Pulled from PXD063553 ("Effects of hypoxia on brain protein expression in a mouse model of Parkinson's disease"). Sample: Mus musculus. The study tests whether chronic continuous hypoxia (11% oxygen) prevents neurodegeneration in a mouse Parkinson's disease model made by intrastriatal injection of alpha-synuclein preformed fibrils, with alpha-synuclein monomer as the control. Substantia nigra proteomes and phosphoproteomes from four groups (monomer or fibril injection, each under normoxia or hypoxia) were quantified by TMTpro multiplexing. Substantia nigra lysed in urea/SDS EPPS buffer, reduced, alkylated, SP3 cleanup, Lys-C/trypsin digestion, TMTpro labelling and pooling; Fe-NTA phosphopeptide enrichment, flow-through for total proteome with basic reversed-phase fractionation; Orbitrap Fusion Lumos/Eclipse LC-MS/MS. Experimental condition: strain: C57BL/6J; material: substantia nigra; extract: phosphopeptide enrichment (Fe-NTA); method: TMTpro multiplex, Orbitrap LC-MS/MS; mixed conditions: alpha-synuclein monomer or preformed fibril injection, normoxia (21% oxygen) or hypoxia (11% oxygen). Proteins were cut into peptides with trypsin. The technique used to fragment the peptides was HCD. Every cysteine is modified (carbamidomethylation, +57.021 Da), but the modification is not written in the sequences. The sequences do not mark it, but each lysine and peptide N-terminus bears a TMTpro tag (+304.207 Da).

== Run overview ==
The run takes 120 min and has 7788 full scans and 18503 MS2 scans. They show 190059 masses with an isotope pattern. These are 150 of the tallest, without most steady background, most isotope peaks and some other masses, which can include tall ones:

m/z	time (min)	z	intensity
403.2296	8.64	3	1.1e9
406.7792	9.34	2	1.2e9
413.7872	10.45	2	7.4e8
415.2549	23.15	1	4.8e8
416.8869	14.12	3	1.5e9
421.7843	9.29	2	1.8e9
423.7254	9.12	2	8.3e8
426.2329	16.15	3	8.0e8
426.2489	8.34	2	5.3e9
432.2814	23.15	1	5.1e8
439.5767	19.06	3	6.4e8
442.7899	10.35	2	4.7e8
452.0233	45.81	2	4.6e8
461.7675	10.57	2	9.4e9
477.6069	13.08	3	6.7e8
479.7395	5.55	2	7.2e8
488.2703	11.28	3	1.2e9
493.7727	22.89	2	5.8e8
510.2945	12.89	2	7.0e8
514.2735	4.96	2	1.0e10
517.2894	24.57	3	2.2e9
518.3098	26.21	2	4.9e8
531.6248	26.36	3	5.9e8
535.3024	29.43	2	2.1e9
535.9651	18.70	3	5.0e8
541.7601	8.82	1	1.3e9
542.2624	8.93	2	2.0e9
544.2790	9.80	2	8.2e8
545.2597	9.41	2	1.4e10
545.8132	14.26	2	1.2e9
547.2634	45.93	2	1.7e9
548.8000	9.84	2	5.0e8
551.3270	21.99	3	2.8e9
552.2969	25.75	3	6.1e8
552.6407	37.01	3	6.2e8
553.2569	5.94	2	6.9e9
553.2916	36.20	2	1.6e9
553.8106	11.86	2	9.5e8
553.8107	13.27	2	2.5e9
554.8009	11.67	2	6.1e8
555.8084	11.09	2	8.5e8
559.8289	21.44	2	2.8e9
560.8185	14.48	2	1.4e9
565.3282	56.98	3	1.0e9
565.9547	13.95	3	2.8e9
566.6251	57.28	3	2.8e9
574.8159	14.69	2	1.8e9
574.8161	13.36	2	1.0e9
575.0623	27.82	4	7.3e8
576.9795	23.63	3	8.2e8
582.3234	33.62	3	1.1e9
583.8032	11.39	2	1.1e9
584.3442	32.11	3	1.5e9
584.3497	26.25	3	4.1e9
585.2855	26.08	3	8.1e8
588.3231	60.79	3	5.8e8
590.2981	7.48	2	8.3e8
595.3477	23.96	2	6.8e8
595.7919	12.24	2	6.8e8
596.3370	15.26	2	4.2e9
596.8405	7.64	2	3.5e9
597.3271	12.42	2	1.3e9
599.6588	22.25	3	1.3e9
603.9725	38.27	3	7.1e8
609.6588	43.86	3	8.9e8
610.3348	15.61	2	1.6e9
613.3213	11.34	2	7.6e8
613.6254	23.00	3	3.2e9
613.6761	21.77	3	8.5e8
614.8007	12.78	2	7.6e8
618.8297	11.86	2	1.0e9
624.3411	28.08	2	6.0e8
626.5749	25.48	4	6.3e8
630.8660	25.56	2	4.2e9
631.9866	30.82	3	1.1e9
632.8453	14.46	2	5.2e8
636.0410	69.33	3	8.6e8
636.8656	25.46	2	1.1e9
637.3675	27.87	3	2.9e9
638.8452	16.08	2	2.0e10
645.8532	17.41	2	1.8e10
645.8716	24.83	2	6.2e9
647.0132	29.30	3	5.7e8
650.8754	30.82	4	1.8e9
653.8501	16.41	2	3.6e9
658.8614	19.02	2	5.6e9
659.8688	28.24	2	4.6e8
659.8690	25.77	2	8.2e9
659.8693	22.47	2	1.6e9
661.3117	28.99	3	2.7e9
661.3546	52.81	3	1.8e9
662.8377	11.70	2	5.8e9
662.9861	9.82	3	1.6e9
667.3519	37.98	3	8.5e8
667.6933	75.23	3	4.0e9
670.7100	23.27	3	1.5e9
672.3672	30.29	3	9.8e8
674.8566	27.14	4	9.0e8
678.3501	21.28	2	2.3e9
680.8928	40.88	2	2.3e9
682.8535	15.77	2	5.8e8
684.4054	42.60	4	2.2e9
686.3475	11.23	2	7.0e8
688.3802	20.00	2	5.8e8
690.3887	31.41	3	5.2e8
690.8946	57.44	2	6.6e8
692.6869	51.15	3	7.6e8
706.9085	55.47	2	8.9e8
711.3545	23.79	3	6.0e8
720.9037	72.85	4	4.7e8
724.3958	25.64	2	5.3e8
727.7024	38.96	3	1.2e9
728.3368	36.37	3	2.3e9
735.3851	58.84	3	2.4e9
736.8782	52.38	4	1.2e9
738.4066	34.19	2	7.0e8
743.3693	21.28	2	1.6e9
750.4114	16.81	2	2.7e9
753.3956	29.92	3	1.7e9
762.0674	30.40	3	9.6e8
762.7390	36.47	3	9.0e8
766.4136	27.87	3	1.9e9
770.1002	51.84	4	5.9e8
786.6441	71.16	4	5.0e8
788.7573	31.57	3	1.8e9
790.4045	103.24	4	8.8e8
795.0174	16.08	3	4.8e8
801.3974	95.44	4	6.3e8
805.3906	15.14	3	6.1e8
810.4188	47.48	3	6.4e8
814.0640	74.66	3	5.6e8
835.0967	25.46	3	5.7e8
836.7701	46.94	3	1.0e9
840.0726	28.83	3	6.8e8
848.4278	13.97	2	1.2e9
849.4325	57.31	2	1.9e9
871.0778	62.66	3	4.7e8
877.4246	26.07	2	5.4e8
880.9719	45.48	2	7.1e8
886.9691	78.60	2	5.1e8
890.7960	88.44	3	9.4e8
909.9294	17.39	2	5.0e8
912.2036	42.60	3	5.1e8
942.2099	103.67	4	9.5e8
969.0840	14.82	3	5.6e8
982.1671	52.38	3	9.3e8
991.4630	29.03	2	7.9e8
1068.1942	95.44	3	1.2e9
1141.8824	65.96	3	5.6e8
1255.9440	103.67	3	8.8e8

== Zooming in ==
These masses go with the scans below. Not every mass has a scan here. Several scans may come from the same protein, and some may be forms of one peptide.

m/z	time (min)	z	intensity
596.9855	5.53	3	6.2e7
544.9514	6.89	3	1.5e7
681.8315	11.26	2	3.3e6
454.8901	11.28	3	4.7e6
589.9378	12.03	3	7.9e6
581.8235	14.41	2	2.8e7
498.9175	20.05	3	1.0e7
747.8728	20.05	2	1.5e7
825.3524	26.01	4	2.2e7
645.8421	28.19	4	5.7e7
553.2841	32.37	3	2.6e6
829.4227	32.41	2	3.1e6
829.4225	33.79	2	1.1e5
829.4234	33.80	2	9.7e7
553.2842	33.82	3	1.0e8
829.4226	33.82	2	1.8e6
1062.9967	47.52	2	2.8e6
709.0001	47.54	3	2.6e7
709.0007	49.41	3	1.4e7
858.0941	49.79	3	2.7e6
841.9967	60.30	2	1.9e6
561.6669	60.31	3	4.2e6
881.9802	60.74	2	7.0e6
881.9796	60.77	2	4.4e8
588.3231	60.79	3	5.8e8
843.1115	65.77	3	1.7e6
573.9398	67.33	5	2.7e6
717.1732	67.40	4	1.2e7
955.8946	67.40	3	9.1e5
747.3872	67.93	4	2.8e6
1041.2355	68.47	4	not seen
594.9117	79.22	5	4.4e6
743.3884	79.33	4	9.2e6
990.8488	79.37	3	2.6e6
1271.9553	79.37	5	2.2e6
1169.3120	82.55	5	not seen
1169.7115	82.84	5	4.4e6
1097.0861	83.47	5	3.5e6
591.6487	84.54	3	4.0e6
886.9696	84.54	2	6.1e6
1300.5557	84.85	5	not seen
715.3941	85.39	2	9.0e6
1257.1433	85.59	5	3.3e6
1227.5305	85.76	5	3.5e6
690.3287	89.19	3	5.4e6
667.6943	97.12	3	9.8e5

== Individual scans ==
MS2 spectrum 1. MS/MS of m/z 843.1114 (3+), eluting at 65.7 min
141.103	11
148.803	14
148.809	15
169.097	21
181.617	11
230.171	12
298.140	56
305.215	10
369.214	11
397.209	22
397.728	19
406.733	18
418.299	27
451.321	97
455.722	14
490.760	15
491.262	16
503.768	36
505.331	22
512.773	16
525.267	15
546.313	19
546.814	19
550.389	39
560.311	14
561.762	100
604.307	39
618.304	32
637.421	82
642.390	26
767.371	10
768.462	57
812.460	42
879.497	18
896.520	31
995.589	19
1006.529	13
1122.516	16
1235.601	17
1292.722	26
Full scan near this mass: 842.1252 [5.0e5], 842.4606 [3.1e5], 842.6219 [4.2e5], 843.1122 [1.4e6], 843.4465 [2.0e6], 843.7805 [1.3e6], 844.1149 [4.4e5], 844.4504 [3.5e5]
Fragment matches:
- 451.32: y1
- 550.39: y2
- 637.42: y3
- 768.46: y4
- 896.52: y5
- 995.59: y6
- 1292.72: y9
- 418.30: b1
- 505.33: b2
- 642.39: b3
- 455.72: b5^2+
- 1122.52: b7
- 561.76: b7^2+
- 1235.60: b8
- 618.30: b8^2+
- 879.50: y5-NH3
- 1006.53: y16-H3PO4^2+
- 812.46: b5-H3PO4
- 406.73: b5-H3PO4^2+
- 512.77: b7-H3PO4^2+
- 141.10: int. PA-CO
- 169.10: int. PA
- 298.14: int. PAE
- 397.21: int. DIPA
- 525.27: int. PAEVQ
- 305.22: intact tag
Best candidate: ISHTS(+79.97)PDIPAEVQMSVK
Probability correct: 75%
Close rivals: ISHT(+79.97)SPDIPAEVQMSVK 25%
Same sequence; the site is what is uncertain.
From: Synaptotagmin VI (Syt6, A0A5F8MPS8)

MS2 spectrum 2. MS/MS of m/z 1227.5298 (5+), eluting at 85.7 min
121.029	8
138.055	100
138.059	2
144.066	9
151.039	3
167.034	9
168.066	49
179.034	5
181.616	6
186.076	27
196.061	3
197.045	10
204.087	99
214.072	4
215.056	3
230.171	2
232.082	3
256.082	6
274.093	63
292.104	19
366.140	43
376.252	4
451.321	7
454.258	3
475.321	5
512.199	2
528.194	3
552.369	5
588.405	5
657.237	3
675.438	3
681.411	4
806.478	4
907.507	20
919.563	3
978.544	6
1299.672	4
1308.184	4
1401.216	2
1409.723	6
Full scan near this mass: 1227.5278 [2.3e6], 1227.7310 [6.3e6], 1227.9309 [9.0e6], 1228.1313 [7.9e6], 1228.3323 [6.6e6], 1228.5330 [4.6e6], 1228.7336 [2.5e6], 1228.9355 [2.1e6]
Fragment matches:
- 451.32: y1
- 552.37: y2
- 681.41: y3
- 907.51: y5
- 454.26: y5^2+
- 978.54: y6
- 376.25: b1
- 475.32: b2
- 588.41: b3
- 675.44: b4
- 806.48: b5
- 919.56: b6
- 138.06: HexNAc fragment
- 144.07: HexNAc fragment
- 168.07: HexNAc-2H2O
- 186.08: HexNAc-H2O
- 204.09: HexNAc
- 274.09: NeuAc-H2O
- 292.10: NeuAc
- 366.14: HexHexNAc
- 512.20: HexHexNAcFuc
- 528.19: Hex2HexNAc
- 657.24: HexHexNAcNeuAc
- 1308.18: Y0^2+
- 1409.72: Y1^2+
Best candidate: AVISMLNETMNEAPEETK carrying about 3518 Da of N-glycan of unsettled composition
Probability correct: 90%
Close rivals: n/a
From: Excitatory amino acid transporter 2 (Slc1a2, P43006)

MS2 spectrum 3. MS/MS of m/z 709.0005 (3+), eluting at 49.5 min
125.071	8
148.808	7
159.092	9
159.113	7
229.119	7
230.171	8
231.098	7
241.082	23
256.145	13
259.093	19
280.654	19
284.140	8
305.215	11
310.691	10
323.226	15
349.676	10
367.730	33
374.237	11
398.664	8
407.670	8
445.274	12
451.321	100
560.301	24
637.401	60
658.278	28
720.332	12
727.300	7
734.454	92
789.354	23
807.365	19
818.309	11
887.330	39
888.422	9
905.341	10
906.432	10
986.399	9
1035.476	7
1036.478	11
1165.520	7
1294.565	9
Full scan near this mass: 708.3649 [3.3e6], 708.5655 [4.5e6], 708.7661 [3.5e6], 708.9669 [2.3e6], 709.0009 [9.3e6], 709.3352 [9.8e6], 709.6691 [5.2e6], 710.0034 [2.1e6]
Fragment matches:
- 451.32: y1
- 637.40: y2
- 734.45: y3
- 367.73: y3^2+
- 658.28: b3
- 818.31: b4
- 905.34: b5
- 310.69: y2-NH3^2+
- 445.27: b2-H3PO4
- 560.30: b3-H3PO4
- 720.33: b4-H3PO4
- 807.37: b5-H3PO4
- 887.33: b5-H2O
- 906.43: b6-H3PO4
- 986.40: b6-H2O
- 1035.48: b7-H3PO4
- 229.12: int. VE
- 231.10: int. EE-CO
- 241.08: int. EE-H2O
- 256.15: int. PW-CO
- 259.09: int. EE
- 284.14: int. PW
- 159.09: imm W
- 305.22: intact tag
Best candidate: S(+79.97)ADCSVEEEPWK
Probability correct: 99%
Close rivals: n/a
From: Excitatory amino acid transporter 2 (Slc1a2, P43006)

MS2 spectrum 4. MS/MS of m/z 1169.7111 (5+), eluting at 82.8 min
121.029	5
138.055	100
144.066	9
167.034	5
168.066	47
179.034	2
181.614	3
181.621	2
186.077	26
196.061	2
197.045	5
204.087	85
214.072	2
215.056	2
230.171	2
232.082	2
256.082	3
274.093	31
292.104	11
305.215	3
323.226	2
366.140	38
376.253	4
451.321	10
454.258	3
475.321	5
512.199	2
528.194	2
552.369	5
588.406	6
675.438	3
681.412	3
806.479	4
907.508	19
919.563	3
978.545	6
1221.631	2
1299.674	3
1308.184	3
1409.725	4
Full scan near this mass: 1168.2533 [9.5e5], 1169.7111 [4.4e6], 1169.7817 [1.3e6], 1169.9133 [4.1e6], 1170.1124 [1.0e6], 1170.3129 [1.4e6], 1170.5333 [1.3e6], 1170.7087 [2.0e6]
Fragment matches:
- 451.32: y1
- 552.37: y2
- 681.41: y3
- 907.51: y5
- 454.26: y5^2+
- 978.55: y6
- 1221.63: y8
- 376.25: b1
- 475.32: b2
- 588.41: b3
- 675.44: b4
- 806.48: b5
- 919.56: b6
- 138.06: HexNAc fragment
- 144.07: HexNAc fragment
- 168.07: HexNAc-2H2O
- 186.08: HexNAc-H2O
- 204.09: HexNAc
- 274.09: NeuAc-H2O
- 292.10: NeuAc
- 366.14: HexHexNAc
- 512.20: HexHexNAcFuc
- 528.19: Hex2HexNAc
- 1308.18: Y0^2+
- 1409.73: Y1^2+
- 305.22: intact tag
Best candidate: AVISMLNETMNEAPEETK carrying about 3227 Da of N-glycan of unsettled composition, taking the precursor as the M+2 isotope peak
Probability correct: 90%
Close rivals: n/a
From: Excitatory amino acid transporter 2 (Slc1a2, P43006)

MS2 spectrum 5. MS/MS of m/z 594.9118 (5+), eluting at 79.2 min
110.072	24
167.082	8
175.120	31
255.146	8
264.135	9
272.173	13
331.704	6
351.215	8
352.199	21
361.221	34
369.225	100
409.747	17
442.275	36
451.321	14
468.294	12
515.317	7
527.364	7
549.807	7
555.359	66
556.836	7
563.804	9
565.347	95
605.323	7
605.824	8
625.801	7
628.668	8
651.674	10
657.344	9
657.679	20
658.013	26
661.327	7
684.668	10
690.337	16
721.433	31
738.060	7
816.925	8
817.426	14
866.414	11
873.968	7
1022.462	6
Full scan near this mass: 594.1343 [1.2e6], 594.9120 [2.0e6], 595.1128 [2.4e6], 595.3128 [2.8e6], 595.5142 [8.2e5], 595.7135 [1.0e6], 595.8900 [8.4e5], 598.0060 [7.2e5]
Fragment matches:
- 175.12: y1
- 272.17: y2
- 369.23: y3
- 468.29: y4
- 565.35: y5
- 331.70: y6^2+
- 442.28: b1
- 555.36: b2
- 563.80: b7^2+
- 255.15: y2-NH3
- 351.22: y3-H2O
- 352.20: y3-NH3
- 721.43: b4-H3PO4
- 361.22: b4-H3PO4^2+
- 409.75: b5-H3PO4^2+
- 605.32: b8-H2O^2+
- 816.93: b12-H3PO4^2+
- 527.36: a2
- 110.07: imm H
- 605.82: b8-H2O^2+ M+1
- 817.43: b12-H3PO4^2+ M+1
Best candidate: HLPS(+79.97)PPLTQEMDLHSIAGPPVPPR
Probability correct: 99%
Close rivals: n/a
From: Son of sevenless homolog 1 (Sos1, Q62245)

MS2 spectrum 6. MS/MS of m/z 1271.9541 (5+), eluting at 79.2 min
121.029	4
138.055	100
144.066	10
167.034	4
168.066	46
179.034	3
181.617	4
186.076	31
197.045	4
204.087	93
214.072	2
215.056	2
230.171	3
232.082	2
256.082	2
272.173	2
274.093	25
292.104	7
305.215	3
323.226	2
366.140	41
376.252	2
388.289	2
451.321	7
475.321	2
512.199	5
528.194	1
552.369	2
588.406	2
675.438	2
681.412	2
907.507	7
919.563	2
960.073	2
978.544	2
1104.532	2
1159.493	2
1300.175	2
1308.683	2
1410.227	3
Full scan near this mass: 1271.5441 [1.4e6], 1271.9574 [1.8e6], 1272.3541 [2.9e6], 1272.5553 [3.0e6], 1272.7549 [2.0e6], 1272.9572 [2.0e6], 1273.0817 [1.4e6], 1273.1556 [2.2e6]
Fragment matches: no assignments
Best candidate: unidentified

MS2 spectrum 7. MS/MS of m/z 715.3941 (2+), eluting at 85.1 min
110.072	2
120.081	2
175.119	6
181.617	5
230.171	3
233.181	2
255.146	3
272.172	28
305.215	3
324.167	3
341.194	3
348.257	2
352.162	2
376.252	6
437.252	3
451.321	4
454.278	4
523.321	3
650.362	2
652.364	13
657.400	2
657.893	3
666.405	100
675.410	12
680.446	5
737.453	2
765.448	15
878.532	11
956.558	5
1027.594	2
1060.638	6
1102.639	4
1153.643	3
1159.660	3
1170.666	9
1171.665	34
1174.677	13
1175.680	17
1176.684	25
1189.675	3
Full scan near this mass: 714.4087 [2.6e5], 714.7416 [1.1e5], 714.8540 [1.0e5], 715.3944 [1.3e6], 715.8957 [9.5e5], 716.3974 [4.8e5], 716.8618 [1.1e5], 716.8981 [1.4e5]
Fragment matches:
- 175.12: y1
- 272.17: y2
- 376.25: b1
- 523.32: b2
- 652.36: b3
- 765.45: b4
- 878.53: b5
- 255.15: y2-NH3
- 341.19: y3-H3PO4
- 454.28: y4-H3PO4
- 324.17: y5-H2O^2+
- 680.45: y6-H3PO4
- 956.56: y8-H3PO4
- 1060.64: b7-H3PO4
- 348.26: a1
- 737.45: a4
- 666.41: precursor-H3PO4^2+
- 120.08: imm F
- 305.22: intact tag
Best candidate: AFELILS(+79.97)PR
Probability correct: 99%
Close rivals: n/a
From: Stathmin (Stmn1, P54227)

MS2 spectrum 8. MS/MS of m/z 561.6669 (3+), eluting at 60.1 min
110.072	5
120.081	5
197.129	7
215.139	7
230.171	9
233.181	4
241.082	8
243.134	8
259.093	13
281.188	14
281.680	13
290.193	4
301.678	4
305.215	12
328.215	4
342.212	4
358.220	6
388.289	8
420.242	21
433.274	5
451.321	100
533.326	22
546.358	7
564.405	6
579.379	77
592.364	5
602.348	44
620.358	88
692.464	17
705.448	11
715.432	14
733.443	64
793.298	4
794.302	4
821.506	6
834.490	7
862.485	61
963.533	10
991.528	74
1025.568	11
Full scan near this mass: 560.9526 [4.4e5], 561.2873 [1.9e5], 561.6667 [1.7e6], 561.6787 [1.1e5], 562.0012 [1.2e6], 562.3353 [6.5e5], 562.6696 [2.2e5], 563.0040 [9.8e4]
Fragment matches:
- 451.32: y1
- 579.38: y2
- 290.19: y2^2+
- 692.46: y3
- 821.51: y4
- 420.24: b1
- 533.33: b2
- 620.36: b3
- 733.44: b4
- 862.49: b5
- 991.53: b6
- 281.68: y2-NH3^2+
- 602.35: b3-H2O
- 715.43: b4-H2O
- 592.36: a3
- 705.45: a4
- 834.49: a5
- 963.53: a6
- 215.14: int. LE-CO
- 241.08: int. EE-H2O
- 243.13: int. LE
- 259.09: int. EE
- 305.22: intact tag
Best candidate: DLSLEEIQK
Probability correct: 99%
Close rivals: n/a
From: Stathmin (Stmn1, P54227) (or a close relative)

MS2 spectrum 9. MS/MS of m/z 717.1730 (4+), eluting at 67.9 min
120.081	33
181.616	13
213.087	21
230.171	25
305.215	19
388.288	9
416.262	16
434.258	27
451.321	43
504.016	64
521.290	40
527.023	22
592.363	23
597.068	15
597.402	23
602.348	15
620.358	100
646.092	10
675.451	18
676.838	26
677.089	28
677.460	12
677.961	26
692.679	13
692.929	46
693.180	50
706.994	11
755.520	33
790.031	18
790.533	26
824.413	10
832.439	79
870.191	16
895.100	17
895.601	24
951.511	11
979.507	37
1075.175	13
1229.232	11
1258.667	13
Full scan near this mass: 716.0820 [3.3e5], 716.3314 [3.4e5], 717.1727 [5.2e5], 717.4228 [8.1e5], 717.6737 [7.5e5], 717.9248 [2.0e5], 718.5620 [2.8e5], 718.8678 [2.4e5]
Fragment matches:
- 451.32: y1
- 706.99: y4^2+
- 755.52: y5^2+
- 504.02: y5^3+
- 434.26: b1
- 521.29: b2
- 620.36: b3
- 832.44: b5
- 979.51: b6
- 790.03: y6-H3PO4^2+
- 895.10: y8-H3PO4^2+
- 602.35: b3-H2O
- 1258.67: b9-H3PO4
- 592.36: a3
- 951.51: a6
- 692.68: precursor-H3PO4^4+
- 213.09: int. PD
- 120.08: imm F
- 305.22: intact tag
- 790.53: y6-H3PO4^2+ M+1
- 895.60: y8-H3PO4^2+ M+1
Best candidate: ESVPDFPLS(+79.97)PPKKK
Probability correct: 99%
Close rivals: n/a
From: Stathmin (Stmn1, P54227)

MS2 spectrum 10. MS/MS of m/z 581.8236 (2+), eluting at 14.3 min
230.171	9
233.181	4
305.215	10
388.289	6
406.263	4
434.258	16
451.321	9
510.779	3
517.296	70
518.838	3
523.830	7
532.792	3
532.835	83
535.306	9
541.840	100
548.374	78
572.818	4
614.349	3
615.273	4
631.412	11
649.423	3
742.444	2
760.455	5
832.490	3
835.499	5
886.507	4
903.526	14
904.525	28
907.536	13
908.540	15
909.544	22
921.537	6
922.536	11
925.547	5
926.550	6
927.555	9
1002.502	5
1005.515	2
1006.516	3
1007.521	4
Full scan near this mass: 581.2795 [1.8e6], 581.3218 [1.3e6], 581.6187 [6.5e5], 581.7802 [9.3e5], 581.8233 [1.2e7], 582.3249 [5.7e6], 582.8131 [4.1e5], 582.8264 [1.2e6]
Fragment matches: no assignments
Best candidate: no reliable match

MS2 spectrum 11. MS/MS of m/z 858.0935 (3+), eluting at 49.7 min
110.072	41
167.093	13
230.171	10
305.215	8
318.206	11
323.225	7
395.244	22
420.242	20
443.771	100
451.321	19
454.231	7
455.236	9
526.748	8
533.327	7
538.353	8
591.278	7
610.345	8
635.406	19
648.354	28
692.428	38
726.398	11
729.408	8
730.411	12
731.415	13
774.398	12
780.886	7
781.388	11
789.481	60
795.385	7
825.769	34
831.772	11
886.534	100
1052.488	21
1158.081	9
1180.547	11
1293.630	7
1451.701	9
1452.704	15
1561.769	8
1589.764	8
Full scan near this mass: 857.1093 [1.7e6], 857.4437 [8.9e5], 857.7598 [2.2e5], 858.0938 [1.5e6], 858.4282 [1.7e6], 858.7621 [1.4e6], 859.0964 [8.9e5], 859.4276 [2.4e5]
Fragment matches:
- 451.32: y1
- 538.35: y2
- 635.41: y3
- 318.21: y3^2+
- 692.43: y4
- 789.48: y5
- 395.24: y5^2+
- 886.53: y6
- 443.77: y6^2+
- 420.24: b1
- 533.33: b2
- 648.35: b3
- 774.40: b5-H3PO4
- 1052.49: b7-H3PO4
- 1180.55: b8-H3PO4
- 1293.63: b9-H3PO4
- 1451.70: b11-H3PO4
- 110.07: imm H
- 305.22: intact tag
- 1452.70: b11-H3PO4 M+1
Best candidate: DLDGS(+79.97)YDQLTGHPPGPSK
Probability correct: 99%
Close rivals: n/a
From: A-type potassium channel modulatory protein KCNIP2 (Kcnip2, Q9JJ69)

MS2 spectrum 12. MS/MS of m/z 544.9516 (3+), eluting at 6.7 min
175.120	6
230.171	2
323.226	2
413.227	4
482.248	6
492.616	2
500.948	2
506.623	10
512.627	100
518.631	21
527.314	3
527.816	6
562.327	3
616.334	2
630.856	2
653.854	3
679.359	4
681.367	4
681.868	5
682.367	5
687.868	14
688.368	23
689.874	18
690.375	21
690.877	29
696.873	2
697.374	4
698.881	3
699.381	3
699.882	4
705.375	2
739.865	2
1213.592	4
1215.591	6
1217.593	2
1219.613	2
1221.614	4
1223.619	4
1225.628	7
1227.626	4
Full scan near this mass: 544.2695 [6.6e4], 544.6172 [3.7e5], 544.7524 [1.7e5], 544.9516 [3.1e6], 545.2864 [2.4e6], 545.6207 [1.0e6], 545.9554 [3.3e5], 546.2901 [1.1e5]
Fragment matches:
- 175.12: y1
- 413.23: y3
- 527.31: b5^2+
- 482.25: y4-H3PO4
Best candidate: GSGKDS(+79.97)HTR
Probability correct: 85%
Close rivals: n/a
From: Myelin basic protein (Mbp, P04370)

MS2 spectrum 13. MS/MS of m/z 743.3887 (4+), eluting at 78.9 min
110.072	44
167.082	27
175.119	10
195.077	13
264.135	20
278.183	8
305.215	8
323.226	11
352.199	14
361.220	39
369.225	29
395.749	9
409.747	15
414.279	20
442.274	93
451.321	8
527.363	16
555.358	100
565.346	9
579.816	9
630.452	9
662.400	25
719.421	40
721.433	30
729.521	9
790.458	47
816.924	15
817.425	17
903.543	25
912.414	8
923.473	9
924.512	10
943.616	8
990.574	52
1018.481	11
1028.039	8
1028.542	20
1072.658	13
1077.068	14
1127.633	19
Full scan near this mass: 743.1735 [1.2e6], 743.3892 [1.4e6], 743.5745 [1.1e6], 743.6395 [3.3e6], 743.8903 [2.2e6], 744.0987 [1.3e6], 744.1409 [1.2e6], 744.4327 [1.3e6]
The same neutral mass as scan 5, at another charge and at about the same time. The peaks in common include scan 5's b1, b2, y1, y3 and y5.
Fragment matches:
- 175.12: y1
- 369.23: y3
- 565.35: y5
- 662.40: y6
- 719.42: y7
- 790.46: y8
- 903.54: y9
- 990.57: y10
- 1127.63: y11
- 1028.04: y19^2+
- 442.27: b1
- 555.36: b2
- 278.18: b2^2+
- 352.20: y3-NH3
- 721.43: b4-H3PO4
- 361.22: b4-H3PO4^2+
- 409.75: b5-H3PO4^2+
- 816.92: b12-H3PO4^2+
- 414.28: a1
- 527.36: a2
- 110.07: imm H
- 305.22: intact tag
- 817.43: b12-H3PO4^2+ M+1
- 1028.54: y19^2+ M+1
Best candidate: HLPS(+79.97)PPLTQEMDLHSIAGPPVPPR
Probability correct: 99%
Close rivals: n/a
From: Son of sevenless homolog 1 (Sos1, Q62245)

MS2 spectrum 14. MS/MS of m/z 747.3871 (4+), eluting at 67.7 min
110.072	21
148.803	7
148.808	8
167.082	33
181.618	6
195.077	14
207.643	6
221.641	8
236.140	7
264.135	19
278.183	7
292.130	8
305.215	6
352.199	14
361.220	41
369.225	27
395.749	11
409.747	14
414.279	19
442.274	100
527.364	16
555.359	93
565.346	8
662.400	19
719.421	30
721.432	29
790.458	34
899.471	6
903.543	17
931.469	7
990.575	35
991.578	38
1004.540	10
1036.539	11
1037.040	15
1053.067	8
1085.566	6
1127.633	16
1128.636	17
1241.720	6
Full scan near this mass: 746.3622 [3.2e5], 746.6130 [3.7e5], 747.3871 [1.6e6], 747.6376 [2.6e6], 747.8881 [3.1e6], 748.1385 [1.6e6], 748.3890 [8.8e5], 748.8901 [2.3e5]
Against scan 13, this peptide measures about 15.99 Da heavier. Recurring here: that scan's y3, y5, y6, y7, y8, y9, y10 and y11.
Fragment matches:
- 369.23: y3
- 565.35: y5
- 662.40: y6
- 719.42: y7
- 790.46: y8
- 903.54: y9
- 990.58: y10
- 1127.63: y11
- 442.27: b1
- 221.64: b1^2+
- 555.36: b2
- 278.18: b2^2+
- 352.20: y3-NH3
- 721.43: b4-H3PO4
- 361.22: b4-H3PO4^2+
- 409.75: b5-H3PO4^2+
- 1085.57: b17-H3PO4^2+
- 414.28: a1
- 527.36: a2
- 110.07: imm H
- 305.22: intact tag
- 991.58: y10 M+1
- 1128.64: y11 M+1
Best candidate: HLPS(+79.97)PPLTQEM(+15.99)DLHSIAGPPVPPR
Probability correct: 99%
Close rivals: n/a
From: Son of sevenless homolog 1 (Sos1, Q62245)

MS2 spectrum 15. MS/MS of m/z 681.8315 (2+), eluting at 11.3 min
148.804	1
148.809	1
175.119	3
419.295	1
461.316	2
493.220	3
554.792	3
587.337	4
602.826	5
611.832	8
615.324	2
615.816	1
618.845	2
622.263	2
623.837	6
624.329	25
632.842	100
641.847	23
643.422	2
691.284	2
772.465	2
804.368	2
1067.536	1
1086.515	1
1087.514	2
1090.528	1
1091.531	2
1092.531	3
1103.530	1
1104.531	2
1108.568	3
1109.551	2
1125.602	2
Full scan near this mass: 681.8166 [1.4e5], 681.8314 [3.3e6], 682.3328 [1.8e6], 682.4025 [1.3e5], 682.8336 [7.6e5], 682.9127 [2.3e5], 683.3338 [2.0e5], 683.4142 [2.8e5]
Fragment matches:
- 175.12: y1
- 493.22: y4
- 622.26: y5
- 461.32: b1
- 691.28: y6-H3PO4
- 804.37: y7-H3PO4
- 643.42: b3-H3PO4
- 772.47: b4-H3PO4
- 632.84: precursor-H3PO4^2+
Best candidate: RLS(+79.97)ESACR
Probability correct: 99%
Close rivals: n/a
From: Son of sevenless homolog 1 (Sos1, Q62245)

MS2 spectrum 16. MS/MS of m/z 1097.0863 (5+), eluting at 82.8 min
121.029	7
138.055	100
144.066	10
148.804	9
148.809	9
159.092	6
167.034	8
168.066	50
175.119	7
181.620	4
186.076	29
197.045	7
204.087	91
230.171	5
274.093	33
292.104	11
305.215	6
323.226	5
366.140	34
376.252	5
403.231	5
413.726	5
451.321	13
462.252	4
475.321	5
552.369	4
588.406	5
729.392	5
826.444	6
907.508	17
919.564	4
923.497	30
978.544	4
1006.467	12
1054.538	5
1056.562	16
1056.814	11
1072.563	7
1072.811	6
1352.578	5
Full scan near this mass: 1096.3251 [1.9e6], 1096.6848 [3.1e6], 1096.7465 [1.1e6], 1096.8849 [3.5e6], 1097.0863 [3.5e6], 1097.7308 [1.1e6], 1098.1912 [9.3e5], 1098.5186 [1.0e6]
Fragment matches: no assignments
Best candidate: no peptide assigned

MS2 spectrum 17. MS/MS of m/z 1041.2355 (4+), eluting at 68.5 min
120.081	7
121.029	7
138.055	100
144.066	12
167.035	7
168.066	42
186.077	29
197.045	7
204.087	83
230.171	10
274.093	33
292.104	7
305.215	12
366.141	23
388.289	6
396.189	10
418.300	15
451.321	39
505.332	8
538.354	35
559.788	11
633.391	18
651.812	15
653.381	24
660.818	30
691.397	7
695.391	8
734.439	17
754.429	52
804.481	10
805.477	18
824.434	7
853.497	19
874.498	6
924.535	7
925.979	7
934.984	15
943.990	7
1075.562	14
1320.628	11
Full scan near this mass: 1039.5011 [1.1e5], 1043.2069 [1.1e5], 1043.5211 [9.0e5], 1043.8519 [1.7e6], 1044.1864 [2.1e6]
Fragment matches:
- 451.32: y1
- 538.35: y2
- 653.38: y3
- 754.43: y4
- 853.50: y5
- 924.54: y6
- 418.30: b1
- 505.33: b2
- 633.39: b3
- 734.44: b4
- 805.48: b5
- 874.50: b6-H3PO4
- 1320.63: b10-H3PO4
- 120.08: imm F
- 305.22: intact tag
Best candidate: LSQTAS(+79.97)EDSDVFGEADAIQNNGTSAEDTAVTDSK
Probability correct: 85%
Close rivals: LSQTASEDS(+79.97)DVFGEADAIQNNGTSAEDTAVTDSK 5%
Same sequence; the site is what is uncertain.
From: Myelin basic protein (Mbp, P04370)

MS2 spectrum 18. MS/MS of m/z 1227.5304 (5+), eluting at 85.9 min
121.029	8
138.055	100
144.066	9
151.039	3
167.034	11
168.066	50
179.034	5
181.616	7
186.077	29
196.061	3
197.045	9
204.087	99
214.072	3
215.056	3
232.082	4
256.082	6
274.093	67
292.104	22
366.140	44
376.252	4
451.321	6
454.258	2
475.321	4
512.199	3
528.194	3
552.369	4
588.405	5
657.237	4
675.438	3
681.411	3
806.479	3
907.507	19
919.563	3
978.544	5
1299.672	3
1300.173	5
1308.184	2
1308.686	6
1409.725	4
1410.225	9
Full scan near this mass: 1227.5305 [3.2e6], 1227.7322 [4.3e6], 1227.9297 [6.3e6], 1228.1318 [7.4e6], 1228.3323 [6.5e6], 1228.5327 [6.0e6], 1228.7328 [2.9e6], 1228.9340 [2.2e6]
Fragment matches:
- 451.32: y1
- 552.37: y2
- 681.41: y3
- 907.51: y5
- 454.26: y5^2+
- 978.54: y6
- 376.25: b1
- 475.32: b2
- 588.41: b3
- 675.44: b4
- 806.48: b5
- 919.56: b6
- 138.06: HexNAc fragment
- 144.07: HexNAc fragment
- 168.07: HexNAc-2H2O
- 186.08: HexNAc-H2O
- 204.09: HexNAc
- 274.09: NeuAc-H2O
- 292.10: NeuAc
- 366.14: HexHexNAc
- 512.20: HexHexNAcFuc
- 528.19: Hex2HexNAc
- 657.24: HexHexNAcNeuAc
- 1308.18: Y0^2+
- 1409.73: Y1^2+
- 1308.69: Y0^2+ M+1
- 1410.23: Y1^2+ M+1
Best candidate: AVISMLNETMNEAPEETK carrying about 3518 Da of N-glycan of unsettled composition
Probability correct: 90%
Close rivals: n/a
From: Excitatory amino acid transporter 2 (Slc1a2, P43006)

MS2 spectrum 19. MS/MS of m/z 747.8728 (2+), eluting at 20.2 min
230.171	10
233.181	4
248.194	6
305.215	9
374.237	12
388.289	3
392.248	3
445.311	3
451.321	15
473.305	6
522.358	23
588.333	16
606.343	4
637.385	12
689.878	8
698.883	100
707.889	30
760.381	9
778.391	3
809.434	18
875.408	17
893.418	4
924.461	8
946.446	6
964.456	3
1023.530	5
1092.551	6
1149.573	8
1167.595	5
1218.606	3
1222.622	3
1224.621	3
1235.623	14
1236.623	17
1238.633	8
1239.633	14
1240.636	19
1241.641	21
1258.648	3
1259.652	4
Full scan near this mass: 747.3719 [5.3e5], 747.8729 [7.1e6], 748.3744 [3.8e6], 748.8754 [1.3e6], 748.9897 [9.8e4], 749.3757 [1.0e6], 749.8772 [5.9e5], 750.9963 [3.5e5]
Fragment matches:
- 451.32: y1
- 522.36: y2
- 637.39: y3
- 809.43: y5
- 924.46: y6
- 1023.53: y7
- 473.31: b2-H3PO4
- 588.33: b3-H3PO4
- 760.38: b5-H3PO4
- 875.41: b6-H3PO4
- 946.45: b7-H3PO4
- 698.88: precursor-H3PO4^2+
- 305.22: intact tag
Best candidate: S(+79.97)VDGDDAK
Probability correct: 99%
Close rivals: n/a
From: Synaptotagmin VI (Syt6, A0A5F8MPS8)

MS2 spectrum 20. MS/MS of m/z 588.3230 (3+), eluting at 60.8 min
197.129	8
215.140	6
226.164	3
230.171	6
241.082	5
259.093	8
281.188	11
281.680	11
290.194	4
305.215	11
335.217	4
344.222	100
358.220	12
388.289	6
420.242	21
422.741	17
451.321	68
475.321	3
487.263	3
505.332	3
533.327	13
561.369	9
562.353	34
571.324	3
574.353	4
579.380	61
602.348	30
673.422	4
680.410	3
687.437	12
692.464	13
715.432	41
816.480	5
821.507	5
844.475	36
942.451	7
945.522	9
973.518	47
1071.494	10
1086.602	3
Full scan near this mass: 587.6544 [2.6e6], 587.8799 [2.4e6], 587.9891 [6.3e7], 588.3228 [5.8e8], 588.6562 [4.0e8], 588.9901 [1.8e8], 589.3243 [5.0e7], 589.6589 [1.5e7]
Against scan 8, the neutral mass is about 79.97 Da heavier. Recurring here: scan 8's b1, b2, y1, y2, y2^2+, y3 and y4. Moved by the same mass: scan 8's b5 to 942.45, b6 to 1071.49.
Fragment matches:
- 451.32: y1
- 226.16: y1^2+
- 579.38: y2
- 290.19: y2^2+
- 692.46: y3
- 821.51: y4
- 420.24: b1
- 533.33: b2
- 942.45: b5
- 1071.49: b6
- 561.37: y2-H2O
- 562.35: y2-NH3
- 281.68: y2-NH3^2+
- 602.35: b3-H3PO4
- 715.43: b4-H3PO4
- 844.48: b5-H3PO4
- 973.52: b6-H3PO4
- 1086.60: b7-H3PO4
- 505.33: a2
- 241.08: int. EE-H2O
- 259.09: int. EE
- 305.22: intact tag
Best candidate: DLS(+79.97)LEEIQK
Probability correct: 99%
Close rivals: n/a
From: Stathmin (Stmn1, P54227) (or a close relative)

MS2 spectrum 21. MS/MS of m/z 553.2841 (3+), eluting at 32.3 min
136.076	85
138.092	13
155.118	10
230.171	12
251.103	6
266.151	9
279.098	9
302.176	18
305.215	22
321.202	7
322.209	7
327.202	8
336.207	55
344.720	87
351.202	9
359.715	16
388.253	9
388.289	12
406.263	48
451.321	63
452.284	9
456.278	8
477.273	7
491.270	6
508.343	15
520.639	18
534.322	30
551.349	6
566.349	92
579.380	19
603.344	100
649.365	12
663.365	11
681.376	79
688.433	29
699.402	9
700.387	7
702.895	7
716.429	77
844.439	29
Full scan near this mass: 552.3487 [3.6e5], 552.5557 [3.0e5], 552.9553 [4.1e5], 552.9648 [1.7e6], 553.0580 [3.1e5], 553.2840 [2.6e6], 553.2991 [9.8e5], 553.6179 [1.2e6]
Fragment matches:
- 451.32: y1
- 566.35: y2
- 681.38: y3
- 844.44: y4
- 406.26: b1
- 534.32: b2
- 663.37: y3-H2O
- 603.34: b3-H3PO4
- 716.43: b4-H3PO4
- 251.10: int. YD-CO
- 279.10: int. YD
- 136.08: imm Y
- 305.22: intact tag
Best candidate: TQS(+79.97)IYDDK
Probability correct: 99%
Close rivals: n/a
From: Excitatory amino acid transporter 2 (Slc1a2, P43006)

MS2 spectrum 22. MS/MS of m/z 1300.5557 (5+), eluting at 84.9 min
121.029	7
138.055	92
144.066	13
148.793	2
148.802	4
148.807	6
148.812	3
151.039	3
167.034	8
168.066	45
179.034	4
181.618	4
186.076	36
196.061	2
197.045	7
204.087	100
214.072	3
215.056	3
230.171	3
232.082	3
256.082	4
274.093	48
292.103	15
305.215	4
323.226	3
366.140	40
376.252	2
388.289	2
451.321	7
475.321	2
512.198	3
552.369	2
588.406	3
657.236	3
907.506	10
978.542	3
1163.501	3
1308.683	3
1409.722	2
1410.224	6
Fragment matches: no assignments
Best candidate: no reliable match

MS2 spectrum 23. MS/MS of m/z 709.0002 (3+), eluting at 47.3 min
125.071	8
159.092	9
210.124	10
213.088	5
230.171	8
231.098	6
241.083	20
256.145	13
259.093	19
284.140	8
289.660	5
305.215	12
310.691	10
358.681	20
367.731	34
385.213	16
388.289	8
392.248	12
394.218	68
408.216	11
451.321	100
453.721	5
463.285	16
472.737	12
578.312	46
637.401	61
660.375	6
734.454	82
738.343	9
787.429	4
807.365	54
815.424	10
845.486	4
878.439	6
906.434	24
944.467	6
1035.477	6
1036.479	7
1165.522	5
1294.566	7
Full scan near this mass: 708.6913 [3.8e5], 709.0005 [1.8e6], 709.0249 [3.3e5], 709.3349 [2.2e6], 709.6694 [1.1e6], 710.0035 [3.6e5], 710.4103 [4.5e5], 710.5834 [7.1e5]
Same precursor as scan 3, but 2 min earlier. A modification may sit on another residue here, which would move the fragments between the two sites. Shared peaks include scan 3's y1, y2, y3 and y3^2+.
Fragment matches:
- 451.32: y1
- 637.40: y2
- 734.45: y3
- 367.73: y3^2+
- 392.25: b1
- 463.29: b2
- 578.31: b3
- 738.34: b4
- 310.69: y2-NH3^2+
- 845.49: y4-H2O
- 807.37: b5-H3PO4
- 906.43: b6-H3PO4
- 1035.48: b7-H3PO4
- 231.10: int. EE-CO
- 241.08: int. EE-H2O
- 256.15: int. PW-CO
- 259.09: int. EE
- 284.14: int. PW
- 159.09: imm W
- 305.22: intact tag
- 1036.48: b7-H3PO4 M+1
Best candidate: SADCS(+79.97)VEEEPWK
Probability correct: 99%
Close rivals: n/a
From: Excitatory amino acid transporter 2 (Slc1a2, P43006)

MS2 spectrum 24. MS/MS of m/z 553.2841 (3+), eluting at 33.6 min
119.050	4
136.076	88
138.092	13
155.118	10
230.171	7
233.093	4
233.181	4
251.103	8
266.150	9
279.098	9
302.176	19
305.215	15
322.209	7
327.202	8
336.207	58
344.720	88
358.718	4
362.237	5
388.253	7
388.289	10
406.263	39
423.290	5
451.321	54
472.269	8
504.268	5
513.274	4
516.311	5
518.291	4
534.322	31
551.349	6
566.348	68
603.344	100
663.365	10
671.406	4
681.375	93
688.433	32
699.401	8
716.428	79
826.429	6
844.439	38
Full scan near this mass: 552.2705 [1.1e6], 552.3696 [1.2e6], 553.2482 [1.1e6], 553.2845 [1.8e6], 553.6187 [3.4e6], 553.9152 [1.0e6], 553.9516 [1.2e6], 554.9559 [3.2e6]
Same precursor as scan 21. The peaks in common include that scan's b1, b2, y1, y2, y3 and y4.
Fragment matches:
- 451.32: y1
- 566.35: y2
- 681.38: y3
- 844.44: y4
- 406.26: b1
- 534.32: b2
- 663.37: y3-H2O
- 826.43: y4-H2O
- 516.31: b2-H2O
- 603.34: b3-H3PO4
- 716.43: b4-H3PO4
- 251.10: int. YD-CO
- 279.10: int. YD
- 136.08: imm Y
- 305.22: intact tag
Best candidate: TQS(+79.97)IYDDK
Probability correct: 99%
Close rivals: n/a
From: Excitatory amino acid transporter 2 (Slc1a2, P43006)

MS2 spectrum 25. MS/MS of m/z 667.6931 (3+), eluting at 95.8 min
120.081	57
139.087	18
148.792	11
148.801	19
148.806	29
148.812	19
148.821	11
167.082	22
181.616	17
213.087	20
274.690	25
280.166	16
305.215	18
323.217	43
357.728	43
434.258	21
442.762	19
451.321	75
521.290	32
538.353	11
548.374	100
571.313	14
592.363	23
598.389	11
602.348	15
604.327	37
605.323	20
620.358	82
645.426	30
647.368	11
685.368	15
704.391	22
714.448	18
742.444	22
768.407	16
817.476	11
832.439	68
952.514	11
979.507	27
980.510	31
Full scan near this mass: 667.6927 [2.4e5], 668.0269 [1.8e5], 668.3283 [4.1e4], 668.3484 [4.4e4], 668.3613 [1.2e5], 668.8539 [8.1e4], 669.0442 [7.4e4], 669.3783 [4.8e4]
Relative to scan 9, this peptide measures about 864.61 Da lighter. Recurring here: scan 9's b1, b2, b3, b5, b6 and y1. Shifted by that mass, divided by the ion's charge: that scan's y4^2+ to 274.69 (y2^2+ here), y5^2+ to 323.22 (y3^2+ here).
Fragment matches:
- 451.32: y1
- 548.37: y2
- 274.69: y2^2+
- 645.43: y3
- 323.22: y3^2+
- 434.26: b1
- 521.29: b2
- 620.36: b3
- 832.44: b5
- 979.51: b6
- 714.45: y4-H3PO4
- 357.73: y4-H3PO4^2+
- 602.35: b3-H2O
- 592.36: a3
- 213.09: int. PD
- 120.08: imm F
- 305.22: intact tag
- 980.51: b6 M+1
Best candidate: ESVPDFPLS(+79.97)PPK
Probability correct: 99%
Close rivals: n/a
From: Stathmin (Stmn1, P54227)

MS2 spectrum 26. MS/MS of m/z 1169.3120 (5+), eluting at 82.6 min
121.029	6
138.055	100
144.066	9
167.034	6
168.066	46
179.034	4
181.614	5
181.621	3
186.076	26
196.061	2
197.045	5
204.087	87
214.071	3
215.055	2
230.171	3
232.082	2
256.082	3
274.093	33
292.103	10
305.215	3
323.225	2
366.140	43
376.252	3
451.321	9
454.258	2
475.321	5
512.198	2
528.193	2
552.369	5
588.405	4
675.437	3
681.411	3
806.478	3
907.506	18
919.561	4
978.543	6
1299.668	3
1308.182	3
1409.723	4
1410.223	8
Fragment matches:
- 451.32: y1
- 552.37: y2
- 681.41: y3
- 907.51: y5
- 454.26: y5^2+
- 978.54: y6
- 376.25: b1
- 475.32: b2
- 588.41: b3
- 675.44: b4
- 806.48: b5
- 919.56: b6
- 138.06: HexNAc fragment
- 144.07: HexNAc fragment
- 168.07: HexNAc-2H2O
- 186.08: HexNAc-H2O
- 204.09: HexNAc
- 274.09: NeuAc-H2O
- 292.10: NeuAc
- 366.14: HexHexNAc
- 512.20: HexHexNAcFuc
- 528.19: Hex2HexNAc
- 1308.18: Y0^2+
- 1409.72: Y1^2+
- 305.22: intact tag
- 1410.22: Y1^2+ M+1
Best candidate: AVISMLNETMNEAPEETK plus an N-glycan near 3227 Da; its composition is open
Probability correct: 90%
Close rivals: n/a
From: Excitatory amino acid transporter 2 (Slc1a2, P43006)

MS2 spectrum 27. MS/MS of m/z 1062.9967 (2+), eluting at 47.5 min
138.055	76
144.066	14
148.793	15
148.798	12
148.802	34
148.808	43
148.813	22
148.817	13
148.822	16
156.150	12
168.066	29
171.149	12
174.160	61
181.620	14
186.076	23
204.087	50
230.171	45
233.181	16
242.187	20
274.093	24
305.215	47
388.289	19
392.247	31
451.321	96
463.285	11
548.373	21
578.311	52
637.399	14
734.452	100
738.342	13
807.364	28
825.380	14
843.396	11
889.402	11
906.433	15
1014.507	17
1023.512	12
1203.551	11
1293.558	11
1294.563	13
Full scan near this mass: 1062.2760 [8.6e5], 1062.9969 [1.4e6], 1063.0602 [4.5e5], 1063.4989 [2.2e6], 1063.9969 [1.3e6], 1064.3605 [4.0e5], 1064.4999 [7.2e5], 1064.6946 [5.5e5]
The same neutral mass as scan 23, in a different charge state and at about the same time. Recurring here: that scan's b1, b2, b3, b4, y1, y2 and y3.
Fragment matches:
- 451.32: y1
- 637.40: y2
- 734.45: y3
- 392.25: b1
- 463.29: b2
- 578.31: b3
- 738.34: b4
- 807.36: b5-H3PO4
- 906.43: b6-H3PO4
- 1293.56: b9-H3PO4
- 305.22: intact tag
- 1294.56: b9-H3PO4 M+1
Best candidate: SADCS(+79.97)VEEEPWK
Probability correct: 99%
Close rivals: n/a
From: Excitatory amino acid transporter 2 (Slc1a2, P43006)

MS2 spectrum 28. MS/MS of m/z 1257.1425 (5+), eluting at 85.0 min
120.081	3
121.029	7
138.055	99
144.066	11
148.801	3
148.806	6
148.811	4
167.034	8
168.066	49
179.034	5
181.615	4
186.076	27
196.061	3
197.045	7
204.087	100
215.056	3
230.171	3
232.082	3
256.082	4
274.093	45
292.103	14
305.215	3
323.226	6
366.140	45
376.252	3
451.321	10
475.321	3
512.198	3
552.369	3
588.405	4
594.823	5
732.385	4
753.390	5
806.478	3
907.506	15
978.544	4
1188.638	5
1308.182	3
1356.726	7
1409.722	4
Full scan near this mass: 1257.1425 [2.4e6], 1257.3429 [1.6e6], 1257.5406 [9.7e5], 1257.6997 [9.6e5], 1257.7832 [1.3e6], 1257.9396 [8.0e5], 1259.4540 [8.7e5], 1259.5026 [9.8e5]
Fragment matches:
- 451.32: y1
- 552.37: y2
- 907.51: y5
- 978.54: y6
- 376.25: b1
- 475.32: b2
- 588.41: b3
- 806.48: b5
- 138.06: HexNAc fragment
- 144.07: HexNAc fragment
- 168.07: HexNAc-2H2O
- 186.08: HexNAc-H2O
- 204.09: HexNAc
- 274.09: NeuAc-H2O
- 292.10: NeuAc
- 366.14: HexHexNAc
- 512.20: HexHexNAcFuc
- 1308.18: Y0^2+
- 1409.72: Y1^2+
- 305.22: intact tag
Best candidate: AVISMLNETMNEAPEETK, glycosylated (about 3664 Da of glycan, composition uncertain), taking the precursor as the M+2 isotope peak
Probability correct: 90%
Close rivals: n/a
From: Excitatory amino acid transporter 2 (Slc1a2, P43006)

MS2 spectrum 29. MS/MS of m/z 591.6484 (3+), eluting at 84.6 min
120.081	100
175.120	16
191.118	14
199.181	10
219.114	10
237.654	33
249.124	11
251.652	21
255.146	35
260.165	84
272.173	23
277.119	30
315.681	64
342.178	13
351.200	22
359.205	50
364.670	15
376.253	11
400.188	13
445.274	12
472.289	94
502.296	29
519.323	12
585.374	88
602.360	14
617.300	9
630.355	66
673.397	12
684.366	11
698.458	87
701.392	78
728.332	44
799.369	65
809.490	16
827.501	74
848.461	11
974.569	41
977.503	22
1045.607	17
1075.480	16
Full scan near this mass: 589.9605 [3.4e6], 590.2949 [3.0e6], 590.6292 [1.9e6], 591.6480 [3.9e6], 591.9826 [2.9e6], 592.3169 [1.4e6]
Relative to scan 7, the neutral mass is about 343.15 Da heavier. Recurring here: scan 7's b1, y1 and y2.
Fragment matches:
- 175.12: y1
- 272.17: y2
- 359.21: y3
- 472.29: y4
- 585.37: y5
- 698.46: y6
- 827.50: y7
- 974.57: y8
- 1045.61: y9
- 376.25: b1
- 728.33: b4
- 799.37: b5
- 1075.48: b7
- 255.15: y2-NH3
- 342.18: y3-NH3
- 809.49: y7-H2O
- 445.27: b2-H3PO4
- 502.30: b3-H3PO4
- 630.36: b4-H3PO4
- 701.39: b5-H3PO4
- 848.46: b6-H3PO4
- 977.50: b7-H3PO4
- 191.12: int. AF-CO
- 219.11: int. AF
- 249.12: int. FE-CO
- 277.12: int. FE
- 120.08: imm F
Best candidate: AS(+79.97)GQAFELILSPR
Probability correct: 99%
Close rivals: n/a
From: Stathmin (Stmn1, P54227)

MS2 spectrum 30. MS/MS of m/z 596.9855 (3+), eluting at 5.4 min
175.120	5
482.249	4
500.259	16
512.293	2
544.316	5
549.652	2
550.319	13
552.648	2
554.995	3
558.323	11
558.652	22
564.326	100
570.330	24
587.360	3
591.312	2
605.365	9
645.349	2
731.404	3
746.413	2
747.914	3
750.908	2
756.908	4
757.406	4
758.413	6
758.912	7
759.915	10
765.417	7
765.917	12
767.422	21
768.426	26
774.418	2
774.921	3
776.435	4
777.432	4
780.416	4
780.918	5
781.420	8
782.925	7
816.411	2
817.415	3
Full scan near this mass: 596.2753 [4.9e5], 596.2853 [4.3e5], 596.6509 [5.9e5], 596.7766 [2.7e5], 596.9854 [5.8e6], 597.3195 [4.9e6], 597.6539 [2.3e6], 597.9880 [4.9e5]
Fragment matches:
- 175.12: y1
- 500.26: y4
- 645.35: b6^2+
- 757.41: b8^2+
- 482.25: y4-H2O
- 587.36: b3-H3PO4
- 758.91: b9-H3PO4^2+
- 564.33: precursor-H3PO4^3+
- 591.31: precursor-NH3^3+
Best candidate: RGS(+79.97)GKDSHTR
Probability correct: 70%
Close rivals: RGSGKDS(+79.97)HTR 15%; RGSGKDSHT(+79.97)R 5%
Same sequence; the site is what is uncertain.
From: Myelin basic protein (Mbp, P04370)

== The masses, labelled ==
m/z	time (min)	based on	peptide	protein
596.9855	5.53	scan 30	RGS(+79.97)GKDSHTR (site uncertain)	Mbp
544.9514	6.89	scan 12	GSGKDS(+79.97)HTR	Mbp
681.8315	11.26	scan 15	RLS(+79.97)ESACR	Sos1
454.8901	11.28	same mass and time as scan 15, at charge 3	RLS(+79.97)ESACR	Sos1
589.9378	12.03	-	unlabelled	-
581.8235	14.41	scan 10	unlabelled	-
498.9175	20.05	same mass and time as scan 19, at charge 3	S(+79.97)VDGDDAK	Syt6
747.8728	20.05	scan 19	S(+79.97)VDGDDAK	Syt6
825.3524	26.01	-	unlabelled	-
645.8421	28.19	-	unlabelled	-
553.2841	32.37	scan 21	TQS(+79.97)IYDDK	Slc1a2
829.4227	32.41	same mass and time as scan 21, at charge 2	TQS(+79.97)IYDDK	Slc1a2
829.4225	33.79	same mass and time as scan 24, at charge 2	TQS(+79.97)IYDDK	Slc1a2
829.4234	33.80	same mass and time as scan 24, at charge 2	TQS(+79.97)IYDDK	Slc1a2
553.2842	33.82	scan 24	TQS(+79.97)IYDDK	Slc1a2
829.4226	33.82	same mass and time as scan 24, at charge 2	TQS(+79.97)IYDDK	Slc1a2
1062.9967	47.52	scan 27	SADCS(+79.97)VEEEPWK	Slc1a2
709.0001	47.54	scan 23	SADCS(+79.97)VEEEPWK	Slc1a2
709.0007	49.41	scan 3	S(+79.97)ADCSVEEEPWK	Slc1a2
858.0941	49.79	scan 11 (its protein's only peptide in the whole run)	DLDGS(+79.97)YDQLTGHPPGPSK	Kcnip2 (rests on one peptide)
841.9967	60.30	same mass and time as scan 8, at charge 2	DLSLEEIQK	Stmn1 (or a close relative)
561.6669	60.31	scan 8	DLSLEEIQK	Stmn1 (or a close relative)
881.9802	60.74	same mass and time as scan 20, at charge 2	DLS(+79.97)LEEIQK	Stmn1 (or a close relative)
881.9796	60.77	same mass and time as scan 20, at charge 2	DLS(+79.97)LEEIQK	Stmn1 (or a close relative)
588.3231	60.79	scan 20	DLS(+79.97)LEEIQK	Stmn1 (or a close relative)
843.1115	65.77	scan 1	ISHTS(+79.97)PDIPAEVQMSVK (site uncertain)	Syt6
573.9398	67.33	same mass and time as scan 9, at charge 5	ESVPDFPLS(+79.97)PPKKK	Stmn1
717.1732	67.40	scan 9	ESVPDFPLS(+79.97)PPKKK	Stmn1
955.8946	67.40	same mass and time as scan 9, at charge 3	ESVPDFPLS(+79.97)PPKKK	Stmn1
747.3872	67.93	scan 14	HLPS(+79.97)PPLTQEM(+15.99)DLHSIAGPPVPPR	Sos1
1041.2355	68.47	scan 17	LSQTAS(+79.97)EDSDVFGEADAIQNNGTSAEDTAVTDSK (site uncertain)	Mbp
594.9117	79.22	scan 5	HLPS(+79.97)PPLTQEMDLHSIAGPPVPPR	Sos1
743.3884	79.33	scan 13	HLPS(+79.97)PPLTQEMDLHSIAGPPVPPR	Sos1
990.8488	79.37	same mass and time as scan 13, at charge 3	HLPS(+79.97)PPLTQEMDLHSIAGPPVPPR	Sos1
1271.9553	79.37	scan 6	unlabelled	-
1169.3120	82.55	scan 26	AVISMLNETMNEAPEETK, glycosylated (about 3227 Da of glycan, composition uncertain)	Slc1a2
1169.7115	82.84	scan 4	AVISMLNETMNEAPEETK, glycosylated (about 3227 Da of glycan, composition uncertain), taking the precursor as the M+2 isotope peak	Slc1a2
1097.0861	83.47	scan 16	unlabelled	-
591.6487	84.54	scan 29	AS(+79.97)GQAFELILSPR	Stmn1
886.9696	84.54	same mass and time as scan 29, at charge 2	AS(+79.97)GQAFELILSPR	Stmn1
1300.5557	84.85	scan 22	unlabelled	-
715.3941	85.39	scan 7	AFELILS(+79.97)PR	Stmn1
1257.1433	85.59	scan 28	AVISMLNETMNEAPEETK plus an N-glycan near 3664 Da; its composition is open, taking the precursor as the M+2 isotope peak	Slc1a2
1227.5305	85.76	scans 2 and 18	AVISMLNETMNEAPEETK plus an N-glycan near 3518 Da; its composition is open	Slc1a2
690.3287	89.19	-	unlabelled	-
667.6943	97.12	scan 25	ESVPDFPLS(+79.97)PPK	Stmn1

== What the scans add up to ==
- Scans 1 and 19: 2 peptides of Synaptotagmin VI (Syt6, A0A5F8MPS8). These scans cover residues 134-150 and 217-224 of its 529 residues.
- Scans 2, 3, 4, 18, 21, 23, 24, 26, 27 and 28: 3 peptides of Excitatory amino acid transporter 2 (Slc1a2, P43006). These scans cover residues 209-226, 518-525 and 558-569 of its 572 residues.
- Scans 5, 13, 14 and 15: 2 peptides of Son of sevenless homolog 1 (Sos1, Q62245). These scans cover residues 399-406 and 1258-1281 of its 1319 residues.
- Scans 7, 8, 9, 20, 25 and 29: 5 peptides of Stathmin (Stmn1, P54227). These scans cover residues 15-27 and 30-52 of its 149 residues. 1 of the peptides could also come from a close relative.
- Scans 12, 17 and 30: 3 peptides of Myelin basic protein (Mbp, P04370). These scans cover residues 35-68 and 186-195 of its 250 residues.